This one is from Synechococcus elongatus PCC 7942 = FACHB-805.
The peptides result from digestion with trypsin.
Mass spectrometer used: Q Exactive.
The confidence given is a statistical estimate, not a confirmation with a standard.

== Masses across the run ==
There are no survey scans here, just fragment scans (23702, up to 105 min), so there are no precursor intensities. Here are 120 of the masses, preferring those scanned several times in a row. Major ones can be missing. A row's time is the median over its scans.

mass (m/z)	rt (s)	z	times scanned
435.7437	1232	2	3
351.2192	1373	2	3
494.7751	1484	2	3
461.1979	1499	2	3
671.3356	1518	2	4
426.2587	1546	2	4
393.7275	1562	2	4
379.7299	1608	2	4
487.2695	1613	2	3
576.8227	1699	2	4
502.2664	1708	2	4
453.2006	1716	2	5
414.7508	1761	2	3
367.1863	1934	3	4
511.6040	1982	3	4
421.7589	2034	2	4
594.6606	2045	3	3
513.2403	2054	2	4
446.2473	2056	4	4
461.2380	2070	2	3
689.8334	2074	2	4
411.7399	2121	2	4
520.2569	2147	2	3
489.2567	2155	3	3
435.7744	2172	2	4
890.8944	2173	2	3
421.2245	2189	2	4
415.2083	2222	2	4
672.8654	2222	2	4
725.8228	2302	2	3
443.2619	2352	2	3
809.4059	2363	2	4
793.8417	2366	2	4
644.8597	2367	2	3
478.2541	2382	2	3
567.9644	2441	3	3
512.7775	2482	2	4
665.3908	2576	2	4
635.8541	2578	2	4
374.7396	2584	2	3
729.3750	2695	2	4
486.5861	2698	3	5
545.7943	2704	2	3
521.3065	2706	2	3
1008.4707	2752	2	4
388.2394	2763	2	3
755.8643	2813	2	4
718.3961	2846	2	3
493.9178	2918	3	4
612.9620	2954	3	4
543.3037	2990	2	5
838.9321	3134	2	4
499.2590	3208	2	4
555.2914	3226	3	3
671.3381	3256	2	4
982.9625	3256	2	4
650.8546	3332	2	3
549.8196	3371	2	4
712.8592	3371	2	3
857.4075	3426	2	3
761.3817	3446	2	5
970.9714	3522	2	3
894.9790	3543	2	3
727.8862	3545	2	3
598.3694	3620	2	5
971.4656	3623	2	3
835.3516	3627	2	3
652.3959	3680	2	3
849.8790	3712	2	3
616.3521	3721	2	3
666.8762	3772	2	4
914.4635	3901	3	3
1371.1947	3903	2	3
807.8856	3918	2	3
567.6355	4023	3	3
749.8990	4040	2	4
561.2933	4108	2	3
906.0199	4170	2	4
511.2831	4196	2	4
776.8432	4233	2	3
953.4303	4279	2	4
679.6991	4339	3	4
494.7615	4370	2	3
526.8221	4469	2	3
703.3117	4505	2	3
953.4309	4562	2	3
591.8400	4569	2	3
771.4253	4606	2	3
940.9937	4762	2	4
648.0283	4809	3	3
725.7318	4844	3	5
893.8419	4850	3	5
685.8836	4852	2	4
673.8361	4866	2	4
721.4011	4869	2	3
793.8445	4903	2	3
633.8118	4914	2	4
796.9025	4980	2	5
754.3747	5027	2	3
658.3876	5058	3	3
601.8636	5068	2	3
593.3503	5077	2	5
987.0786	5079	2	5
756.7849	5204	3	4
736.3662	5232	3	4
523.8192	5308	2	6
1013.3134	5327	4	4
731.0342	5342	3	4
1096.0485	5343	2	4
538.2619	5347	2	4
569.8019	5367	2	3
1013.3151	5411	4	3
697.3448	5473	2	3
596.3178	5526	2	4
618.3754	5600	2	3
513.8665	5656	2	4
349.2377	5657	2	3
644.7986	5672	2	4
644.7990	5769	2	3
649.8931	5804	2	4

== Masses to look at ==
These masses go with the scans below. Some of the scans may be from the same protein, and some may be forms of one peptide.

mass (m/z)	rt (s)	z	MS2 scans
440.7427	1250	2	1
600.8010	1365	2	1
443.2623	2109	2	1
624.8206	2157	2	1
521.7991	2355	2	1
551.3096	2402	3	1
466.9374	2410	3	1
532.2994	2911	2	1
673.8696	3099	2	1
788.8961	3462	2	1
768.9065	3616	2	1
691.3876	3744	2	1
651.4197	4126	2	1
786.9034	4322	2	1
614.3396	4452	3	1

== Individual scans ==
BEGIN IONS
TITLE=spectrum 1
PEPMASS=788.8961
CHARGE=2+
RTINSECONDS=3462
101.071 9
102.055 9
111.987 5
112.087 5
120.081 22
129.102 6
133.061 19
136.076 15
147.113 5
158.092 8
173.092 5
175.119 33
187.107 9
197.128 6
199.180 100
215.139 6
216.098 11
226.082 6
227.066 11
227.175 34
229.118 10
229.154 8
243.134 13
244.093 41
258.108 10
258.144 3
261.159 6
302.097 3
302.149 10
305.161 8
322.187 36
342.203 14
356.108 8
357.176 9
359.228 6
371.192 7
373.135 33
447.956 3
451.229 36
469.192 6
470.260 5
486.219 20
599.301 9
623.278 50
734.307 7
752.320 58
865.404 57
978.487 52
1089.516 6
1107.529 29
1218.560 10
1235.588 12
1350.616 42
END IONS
Putative peptide: LIDQELIEGDEFR
Estimated probability: 99%
Peak annotations: 101.071: immonium Q, 102.055: immonium E, 112.087: immonium R-NH3, 120.081: immonium F, 158.092: y1-NH3, 175.119: y1, 199.180: a2, 215.139: int. EL-CO, 216.098: int. DQ-CO, 227.175: b2, 229.118: int. ID, 243.134: int. EL, 244.093: int. DQ, 258.108: int. QE, 302.097: int. EGD, 305.161: y2-NH3, 322.187: y2, 342.203: b3, 357.176: int. IDQ, 371.192: int. QEL, 373.135: int. DQE, 451.229: y3, 470.260: b4, 486.219: int. IDQE, 599.301: b5, 623.278: y5, 734.307: y6-H2O, 752.320: y6, 865.404: y7, 978.487: y8, 1089.516: y9-H2O, 1107.529: y9, 1218.560: y10-NH3, 1235.588: y10, 1350.616: y11

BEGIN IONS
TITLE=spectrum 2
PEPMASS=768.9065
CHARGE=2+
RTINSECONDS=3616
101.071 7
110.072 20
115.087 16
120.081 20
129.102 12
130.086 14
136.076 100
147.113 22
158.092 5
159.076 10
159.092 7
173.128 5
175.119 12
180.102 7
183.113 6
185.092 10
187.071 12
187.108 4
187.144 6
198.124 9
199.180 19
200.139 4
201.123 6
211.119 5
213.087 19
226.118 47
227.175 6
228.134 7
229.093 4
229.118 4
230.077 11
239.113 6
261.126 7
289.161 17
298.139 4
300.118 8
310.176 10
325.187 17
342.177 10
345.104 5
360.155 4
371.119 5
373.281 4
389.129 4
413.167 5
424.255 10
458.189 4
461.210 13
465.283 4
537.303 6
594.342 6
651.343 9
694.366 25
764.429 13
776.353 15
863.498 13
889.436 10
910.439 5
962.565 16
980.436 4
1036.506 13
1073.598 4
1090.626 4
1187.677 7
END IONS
Putative peptide: DAYPQVVLNNLYK
Estimated probability: 99%
Peak annotations: 101.071: immonium Q, 129.102: y1-H2O, 130.086: y1-NH3, 136.076: immonium Y, 147.113: y1, 159.076: a2, 187.071: b2, 310.176: y2, 325.187: int. PQV, 342.177: int. LNN, 424.255: int. PQVV, 537.303: y4, 594.342: y10++, 651.343: y5, 764.429: y6, 863.498: y7, 962.565: y8, 1073.598: y9-NH3, 1090.626: y9, 1187.677: y10

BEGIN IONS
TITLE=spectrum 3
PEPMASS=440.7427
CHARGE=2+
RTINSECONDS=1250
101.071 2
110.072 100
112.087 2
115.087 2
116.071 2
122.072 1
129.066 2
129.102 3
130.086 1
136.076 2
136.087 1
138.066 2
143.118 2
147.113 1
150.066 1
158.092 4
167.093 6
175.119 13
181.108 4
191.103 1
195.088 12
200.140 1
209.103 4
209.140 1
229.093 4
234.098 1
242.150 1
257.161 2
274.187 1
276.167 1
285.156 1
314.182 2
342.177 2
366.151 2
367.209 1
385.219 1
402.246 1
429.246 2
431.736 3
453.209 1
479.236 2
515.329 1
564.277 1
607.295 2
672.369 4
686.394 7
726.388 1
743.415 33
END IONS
Putative peptide: HGGNLQVR
Estimated probability: 99%
Peak annotations: 101.071: immonium Q, 110.072: immonium H, 112.087: immonium R-NH3, 158.092: y1-NH3, 167.093: a2, 175.119: y1, 195.088: b2, 229.093: int. GGN, 234.098: b3-H2O, 242.150: int. LQ, 257.161: y2-NH3, 274.187: y2, 285.156: int. GNL, 342.177: int. GGNL, 366.151: b4, 385.219: y3-NH3, 402.246: y3, 431.736: prec-H2O++, 479.236: b5, 515.329: y4, 607.295: b6, 686.394: y6, 726.388: y7-NH3, 743.415: y7

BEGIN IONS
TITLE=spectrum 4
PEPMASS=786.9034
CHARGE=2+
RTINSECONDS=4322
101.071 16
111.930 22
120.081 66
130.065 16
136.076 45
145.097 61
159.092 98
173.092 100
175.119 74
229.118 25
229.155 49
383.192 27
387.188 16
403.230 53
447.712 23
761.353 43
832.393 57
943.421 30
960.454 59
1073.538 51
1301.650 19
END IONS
Putative peptide: TAVDLLQAWGDLDR
Estimated probability: 99%
Peak annotations: 101.071: immonium Q, 145.097: a2, 159.092: immonium W, 173.092: b2, 175.119: y1, 229.118: int. DL, 387.188: b4, 403.230: y3, 761.353: y6, 832.393: y7, 943.421: y8-NH3, 960.454: y8, 1073.538: y9, 1301.650: y11

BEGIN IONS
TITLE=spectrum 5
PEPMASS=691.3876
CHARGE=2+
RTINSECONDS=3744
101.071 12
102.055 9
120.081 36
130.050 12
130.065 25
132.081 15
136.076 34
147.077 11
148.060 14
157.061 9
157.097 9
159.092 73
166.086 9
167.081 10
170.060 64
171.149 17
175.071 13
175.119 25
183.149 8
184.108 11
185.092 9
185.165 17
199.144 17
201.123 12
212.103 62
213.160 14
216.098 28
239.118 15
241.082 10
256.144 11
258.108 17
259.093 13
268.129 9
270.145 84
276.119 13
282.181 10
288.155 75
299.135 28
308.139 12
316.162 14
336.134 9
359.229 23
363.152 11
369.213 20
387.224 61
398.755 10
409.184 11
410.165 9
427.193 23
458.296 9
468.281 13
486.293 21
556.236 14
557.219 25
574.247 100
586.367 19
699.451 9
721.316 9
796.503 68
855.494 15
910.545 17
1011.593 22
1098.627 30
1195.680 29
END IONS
Putative peptide: WPSTNPLAQVLR
Estimated probability: 90%
Peak annotations: 101.071: immonium Q, 159.092: immonium W, 175.119: y1, 256.144: a2, 282.181: int. PLA, 398.755: y7++, 586.367: y5, 699.451: y6, 796.503: y7, 910.545: y8, 1011.593: y9, 1098.627: y10, 1195.680: y11

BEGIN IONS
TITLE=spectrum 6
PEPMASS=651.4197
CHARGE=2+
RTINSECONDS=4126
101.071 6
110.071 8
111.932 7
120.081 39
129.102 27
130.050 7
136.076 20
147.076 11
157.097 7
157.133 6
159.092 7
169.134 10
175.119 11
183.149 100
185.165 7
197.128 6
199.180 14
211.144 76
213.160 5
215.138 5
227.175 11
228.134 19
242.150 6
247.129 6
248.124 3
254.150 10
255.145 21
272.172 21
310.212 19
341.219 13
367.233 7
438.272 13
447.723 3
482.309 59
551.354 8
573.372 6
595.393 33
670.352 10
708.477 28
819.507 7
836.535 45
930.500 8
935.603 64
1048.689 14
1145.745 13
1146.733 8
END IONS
Putative peptide: GVPIVQLLPIPR
Estimated probability: 99%
Peak annotations: 101.071: immonium Q, 129.102: a2, 157.097: b2, 169.134: int. VP-CO, 175.119: y1, 183.149: int. PI-CO, 185.165: int. IV-CO, 197.128: int. VP, 199.180: int. LL-CO, 211.144: int. PI, 213.160: int. IV, 227.175: int. LL, 228.134: int. VQ, 242.150: int. QL, 254.150: b3, 255.145: y2-NH3, 272.172: y2, 310.212: int. VPI, 341.219: int. IVQ, 367.233: b4, 438.272: int. PIVQ, 482.309: y4, 551.354: int. PIVQL, 573.372: y10++, 595.393: y5, 708.477: y6, 819.507: y7-NH3, 836.535: y7, 935.603: y8, 1048.689: y9, 1145.745: y10

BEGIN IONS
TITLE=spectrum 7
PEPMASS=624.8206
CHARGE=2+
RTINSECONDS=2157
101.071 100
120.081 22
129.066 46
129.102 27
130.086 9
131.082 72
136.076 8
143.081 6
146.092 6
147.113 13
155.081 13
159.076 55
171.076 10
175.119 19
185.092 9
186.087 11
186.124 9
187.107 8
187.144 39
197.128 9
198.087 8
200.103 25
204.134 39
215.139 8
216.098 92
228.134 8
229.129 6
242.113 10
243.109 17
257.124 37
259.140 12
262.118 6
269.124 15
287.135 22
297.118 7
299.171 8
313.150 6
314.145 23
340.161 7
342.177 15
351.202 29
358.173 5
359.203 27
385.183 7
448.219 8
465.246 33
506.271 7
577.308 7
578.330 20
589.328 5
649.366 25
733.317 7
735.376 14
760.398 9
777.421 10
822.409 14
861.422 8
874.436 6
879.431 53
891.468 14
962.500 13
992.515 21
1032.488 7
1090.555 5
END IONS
Putative peptide: SAGAANQALNFGK
Estimated probability: 99%
Peak annotations: 101.071: immonium Q, 120.081: immonium F, 129.066: int. AG, 129.102: y1-H2O, 130.086: y1-NH3, 131.082: a2, 143.081: int. AA, 147.113: y1, 159.076: b2, 186.087: int. AN, 186.124: y2-H2O, 187.107: y2-NH3, 198.087: b3-H2O, 200.103: int. QA, 204.134: y2, 216.098: b3, 228.134: int. LN, 243.109: int. NQ, 257.124: int. AAN, 259.140: a4, 262.118: int. NF, 269.124: b4-H2O, 287.135: b4, 299.171: int. ALN, 314.145: int. ANQ, 340.161: b5-H2O, 351.202: y3, 358.173: b5, 385.183: int. AANQ, 448.219: y4-NH3, 465.246: y4, 578.330: y5, 649.366: y6, 760.398: y7-NH3, 777.421: y7, 874.436: y8-NH3, 891.468: y8, 962.500: y9, 1090.555: y11

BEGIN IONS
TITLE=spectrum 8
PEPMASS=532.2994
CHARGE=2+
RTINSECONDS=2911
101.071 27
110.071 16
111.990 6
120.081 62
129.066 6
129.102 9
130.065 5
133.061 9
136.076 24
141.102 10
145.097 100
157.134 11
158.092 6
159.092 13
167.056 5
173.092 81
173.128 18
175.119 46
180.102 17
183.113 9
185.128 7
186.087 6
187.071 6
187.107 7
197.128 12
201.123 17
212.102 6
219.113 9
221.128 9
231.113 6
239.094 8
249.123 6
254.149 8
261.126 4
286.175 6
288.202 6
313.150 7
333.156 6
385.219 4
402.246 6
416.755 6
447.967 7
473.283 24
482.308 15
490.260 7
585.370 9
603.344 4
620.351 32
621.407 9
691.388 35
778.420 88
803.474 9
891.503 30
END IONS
Putative peptide: TALSAFANIR
Estimated probability: 99%
Peak annotations: 120.081: immonium F, 145.097: a2, 157.134: int. AL-CO, 158.092: y1-NH3, 173.092: b2, 173.128: int. LS-CO, 175.119: y1, 183.113: int. LS-H2O, 185.128: int. AL, 186.087: int. AN, 201.123: int. LS, 219.113: int. AF, 286.175: b3, 288.202: y2, 333.156: int. FAN, 385.219: y3-NH3, 402.246: y3, 473.283: y4, 620.351: y5, 691.388: y6, 778.420: y7, 891.503: y8

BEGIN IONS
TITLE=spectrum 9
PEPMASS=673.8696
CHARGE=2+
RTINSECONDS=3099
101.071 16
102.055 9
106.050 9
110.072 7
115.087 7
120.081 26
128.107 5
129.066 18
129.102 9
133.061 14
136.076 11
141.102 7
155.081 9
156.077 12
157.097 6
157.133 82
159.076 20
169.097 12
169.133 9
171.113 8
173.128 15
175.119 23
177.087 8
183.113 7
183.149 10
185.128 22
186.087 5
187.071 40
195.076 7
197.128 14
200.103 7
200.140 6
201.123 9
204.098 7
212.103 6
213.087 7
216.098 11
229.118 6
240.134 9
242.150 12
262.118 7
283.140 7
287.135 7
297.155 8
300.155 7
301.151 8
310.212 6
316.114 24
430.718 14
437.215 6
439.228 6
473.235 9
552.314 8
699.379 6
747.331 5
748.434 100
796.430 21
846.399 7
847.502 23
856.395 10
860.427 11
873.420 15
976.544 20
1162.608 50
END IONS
Putative peptide: AIGEEVPVLTYR
Estimated probability: 99%
Peak annotations: 102.055: immonium E, 136.076: immonium Y, 157.133: a2, 175.119: y1, 185.128: b2, 242.150: b3, 300.155: int. IGE, 310.212: int. PVL, 316.114: int. GEE, 439.228: y3, 552.314: y4, 748.434: y6, 847.502: y7, 976.544: y8, 1162.608: y10

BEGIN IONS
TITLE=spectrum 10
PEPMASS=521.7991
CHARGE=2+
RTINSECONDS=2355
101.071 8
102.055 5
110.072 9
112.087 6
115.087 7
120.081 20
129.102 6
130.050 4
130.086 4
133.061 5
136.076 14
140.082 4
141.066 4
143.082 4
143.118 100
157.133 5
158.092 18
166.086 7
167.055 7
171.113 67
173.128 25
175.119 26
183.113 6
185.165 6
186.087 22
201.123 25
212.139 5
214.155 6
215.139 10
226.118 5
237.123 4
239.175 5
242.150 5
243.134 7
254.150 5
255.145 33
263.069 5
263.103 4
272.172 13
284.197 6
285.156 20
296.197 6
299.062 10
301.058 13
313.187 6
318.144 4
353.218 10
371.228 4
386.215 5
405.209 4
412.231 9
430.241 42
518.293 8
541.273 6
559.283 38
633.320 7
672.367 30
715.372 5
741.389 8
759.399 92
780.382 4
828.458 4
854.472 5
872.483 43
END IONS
Putative peptide: AVISLEGTPR
Estimated probability: 99%
Peak annotations: 102.055: immonium E, 112.087: immonium R-NH3, 143.118: a2, 158.092: y1-NH3, 171.113: b2, 173.128: int. IS-CO, 175.119: y1, 183.113: int. IS-H2O, 201.123: int. IS, 215.139: int. LE-CO, 243.134: int. LE, 255.145: y2-NH3, 272.172: y2, 284.197: b3, 353.218: b4-H2O, 371.228: b4, 412.231: y4-H2O, 430.241: y4, 541.273: y5-H2O, 559.283: y5, 672.367: y6, 741.389: y7-H2O, 759.399: y7, 854.472: y8-H2O, 872.483: y8

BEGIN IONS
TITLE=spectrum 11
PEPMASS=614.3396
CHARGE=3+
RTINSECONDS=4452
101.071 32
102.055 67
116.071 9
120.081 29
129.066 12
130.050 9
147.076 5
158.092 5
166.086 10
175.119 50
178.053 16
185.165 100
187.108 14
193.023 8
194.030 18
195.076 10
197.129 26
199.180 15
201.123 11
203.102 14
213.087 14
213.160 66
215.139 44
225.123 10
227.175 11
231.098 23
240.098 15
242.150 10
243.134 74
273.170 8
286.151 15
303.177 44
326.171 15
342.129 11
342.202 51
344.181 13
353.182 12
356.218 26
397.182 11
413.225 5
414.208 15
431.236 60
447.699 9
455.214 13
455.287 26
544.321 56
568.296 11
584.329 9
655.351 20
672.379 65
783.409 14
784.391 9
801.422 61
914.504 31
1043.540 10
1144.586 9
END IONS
Putative peptide: VLEIIETELEQLQQR
Estimated probability: 99%
Peak annotations: 101.071: immonium Q, 102.055: immonium E, 158.092: y1-NH3, 175.119: y1, 185.165: a2, 199.180: int. II-CO, 203.102: int. ET-CO, 213.087: int. ET-H2O, 213.160: b2, 215.139: int. LE-CO, 225.123: int. LE-H2O, 227.175: int. II, 231.098: int. ET, 242.150: int. QL, 243.134: int. LE, 286.151: y2-NH3, 303.177: y2, 326.171: int. IET-H2O, 342.202: b3, 344.181: int. IET, 356.218: int. LEI, 413.225: y3-H2O, 414.208: y3-NH3, 431.236: y3, 455.287: b4, 544.321: y4, 655.351: y5-NH3, 672.379: y5, 783.409: y6-H2O, 784.391: y6-NH3, 801.422: y6, 914.504: y7, 1043.540: y8, 1144.586: y9

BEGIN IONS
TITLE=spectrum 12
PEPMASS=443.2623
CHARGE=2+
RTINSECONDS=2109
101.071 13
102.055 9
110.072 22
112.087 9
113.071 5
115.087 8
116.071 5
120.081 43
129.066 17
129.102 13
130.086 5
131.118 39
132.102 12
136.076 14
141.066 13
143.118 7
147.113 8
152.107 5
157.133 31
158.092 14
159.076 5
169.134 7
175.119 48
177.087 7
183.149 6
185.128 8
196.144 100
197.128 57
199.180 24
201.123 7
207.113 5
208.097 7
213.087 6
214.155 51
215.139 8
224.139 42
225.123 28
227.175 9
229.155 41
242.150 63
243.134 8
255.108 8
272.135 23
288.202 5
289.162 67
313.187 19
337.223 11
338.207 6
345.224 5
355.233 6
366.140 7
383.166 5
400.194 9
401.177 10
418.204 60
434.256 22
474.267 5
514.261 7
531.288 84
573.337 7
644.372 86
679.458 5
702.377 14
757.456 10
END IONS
Putative peptide: QLLLENR
Estimated probability: 99%
Peak annotations: 101.071: a1, 102.055: immonium E, 112.087: immonium R-NH3, 158.092: y1-NH3, 175.119: y1, 199.180: int. LL-CO, 214.155: a2, 215.139: int. LE-CO, 224.139: b2-H2O, 225.123: b2-NH3, 227.175: int. LL, 242.150: b2, 243.134: int. LE, 272.135: y2-NH3, 289.162: y2, 337.223: b3-H2O, 338.207: b3-NH3, 355.233: b3, 400.194: y3-H2O, 401.177: y3-NH3, 418.204: y3, 434.256: prec-H2O++, 514.261: y4-NH3, 531.288: y4, 644.372: y5, 757.456: y6

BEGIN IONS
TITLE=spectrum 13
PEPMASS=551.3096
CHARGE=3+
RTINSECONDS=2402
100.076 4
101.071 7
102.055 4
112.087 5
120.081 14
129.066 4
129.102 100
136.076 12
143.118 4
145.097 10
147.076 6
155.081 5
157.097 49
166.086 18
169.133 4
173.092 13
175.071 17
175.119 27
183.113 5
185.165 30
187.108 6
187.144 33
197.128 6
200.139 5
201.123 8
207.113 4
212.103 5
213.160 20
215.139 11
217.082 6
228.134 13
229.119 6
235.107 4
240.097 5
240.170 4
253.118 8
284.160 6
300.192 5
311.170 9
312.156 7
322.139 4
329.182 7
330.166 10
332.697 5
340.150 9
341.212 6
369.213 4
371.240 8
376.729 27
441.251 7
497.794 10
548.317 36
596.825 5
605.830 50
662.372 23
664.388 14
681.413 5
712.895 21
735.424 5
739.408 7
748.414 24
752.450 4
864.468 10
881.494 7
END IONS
Putative peptide: GVATIDTIEAPGRPVR
Estimated probability: 99%
Peak annotations: 102.055: immonium E, 112.087: immonium R-NH3, 129.102: a2, 145.097: int. AT-CO, 155.081: int. PG, 157.097: b2, 169.133: int. PV-CO, 173.092: int. AT, 175.119: y1, 187.144: int. TI-CO, 197.128: int. PV, 200.139: a3, 201.123: int. ID-CO, 215.139: int. TI, 217.082: int. DT, 228.134: b3, 229.119: int. ID, 311.170: b4-H2O, 312.156: int. TID-H2O, 329.182: b4, 330.166: int. TID, 332.697: y6-NH3++, 341.212: y6++, 371.240: y3, 376.729: y7++, 441.251: y8++, 497.794: y9++, 548.317: y10++, 596.825: y11-H2O++, 605.830: y11++, 662.372: y12++, 664.388: y6-NH3, 681.413: y6, 712.895: y13++, 735.424: y7-NH3, 739.408: b15++, 748.414: y14++, 752.450: y7, 864.468: y8-NH3, 881.494: y8

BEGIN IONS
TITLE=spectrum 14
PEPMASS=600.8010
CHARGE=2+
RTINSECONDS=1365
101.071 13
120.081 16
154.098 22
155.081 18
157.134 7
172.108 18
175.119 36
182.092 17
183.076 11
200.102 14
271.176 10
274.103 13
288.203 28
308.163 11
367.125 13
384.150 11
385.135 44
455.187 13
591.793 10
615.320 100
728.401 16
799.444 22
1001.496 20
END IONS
Putative peptide: QASDAIPQQSR
Estimated probability: 99%
Peak annotations: 101.071: a1, 172.108: a2, 175.119: y1, 182.092: b2-H2O, 183.076: b2-NH3, 200.102: b2, 274.103: int. ASD, 308.163: y5++, 384.150: b4-H2O, 385.135: b4-NH3, 455.187: b5-H2O, 591.793: prec-H2O++, 615.320: y5, 728.401: y6, 799.444: y7, 1001.496: y9

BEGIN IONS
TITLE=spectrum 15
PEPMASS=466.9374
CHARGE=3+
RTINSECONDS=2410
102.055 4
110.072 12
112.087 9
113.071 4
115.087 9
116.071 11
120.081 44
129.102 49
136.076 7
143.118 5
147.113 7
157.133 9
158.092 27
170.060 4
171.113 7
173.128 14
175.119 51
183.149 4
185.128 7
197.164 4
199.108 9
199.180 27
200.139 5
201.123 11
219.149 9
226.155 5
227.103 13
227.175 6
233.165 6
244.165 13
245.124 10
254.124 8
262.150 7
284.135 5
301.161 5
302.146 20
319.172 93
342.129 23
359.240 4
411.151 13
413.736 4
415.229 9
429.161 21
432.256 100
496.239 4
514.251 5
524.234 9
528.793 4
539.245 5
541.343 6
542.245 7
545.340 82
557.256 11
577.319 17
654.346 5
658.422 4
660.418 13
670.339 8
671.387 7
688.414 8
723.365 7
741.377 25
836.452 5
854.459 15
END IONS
Putative peptide: LAKPEDSILIGSR
Estimated probability: 99%
Peak annotations: 102.055: immonium E, 112.087: immonium R-NH3, 143.118: int. IG-CO, 157.133: a2, 158.092: y1-NH3, 171.113: int. IG, 173.128: int. SI-CO, 175.119: y1, 185.128: b2, 199.108: int. PE-CO, 199.180: int. IL-CO, 200.139: int. AK, 201.123: int. SI, 226.155: int. KP, 227.103: int. PE, 227.175: int. IL, 245.124: y2-NH3, 262.150: y2, 301.161: y3-H2O, 302.146: y3-NH3, 319.172: y3, 342.129: int. PED, 415.229: y4-NH3, 429.161: int. PEDS, 432.256: y4, 542.245: int. PEDSI, 545.340: y5, 654.346: b6, 658.422: y6, 723.365: b7-H2O, 741.377: b7, 836.452: b8-H2O, 854.459: b8

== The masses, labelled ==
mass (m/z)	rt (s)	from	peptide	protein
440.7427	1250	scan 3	HGGNLQVR	Carotene isomerase (Q31MG6)
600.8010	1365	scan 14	QASDAIPQQSR	gyrA
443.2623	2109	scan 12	QLLLENR	ftsH
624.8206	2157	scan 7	SAGAANQALNFGK	ftsH
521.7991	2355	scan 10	AVISLEGTPR	Carotene isomerase (Q31MG6)
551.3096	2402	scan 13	GVATIDTIEAPGRPVR	gyrA
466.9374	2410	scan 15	LAKPEDSILIGSR	gyrA
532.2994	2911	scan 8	TALSAFANIR	gyrA
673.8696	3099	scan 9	AIGEEVPVLTYR	Carotene isomerase (Q31MG6)
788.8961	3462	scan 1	LIDQELIEGDEFR	ftsH
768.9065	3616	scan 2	DAYPQVVLNNLYK	gyrA
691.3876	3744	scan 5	WPSTNPLAQVLR	Carotene isomerase (Q31MG6)
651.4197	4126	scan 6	GVPIVQLLPIPR	gyrA
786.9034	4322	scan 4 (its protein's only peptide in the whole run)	TAVDLLQAWGDLDR	polA (rests on one peptide)
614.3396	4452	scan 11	VLEIIETELEQLQQR	gyrA

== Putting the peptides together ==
- Scans 1, 7 and 12: 3 peptides of ATP-dependent zinc metalloprotease FtsH (ftsH, Q31PJ1). These scans cover residues 140-152, 581-587 and 597-609 of its 632 residues.
- Scans 2, 6, 8, 11, 13, 14 and 15: 7 peptides of DNA gyrase subunit A (gyrA, Q31RN3). These scans cover residues 244-259, 313-325, 467-481, 585-596, 627-636, 656-668 and 803-813 of its 856 residues.
- Scans 3, 5, 9 and 10: 4 peptides of Carotene isomerase (Synpcc7942_1723, Q31MG6). These scans cover residues 69-92, 253-260 and 430-439 of its 516 residues.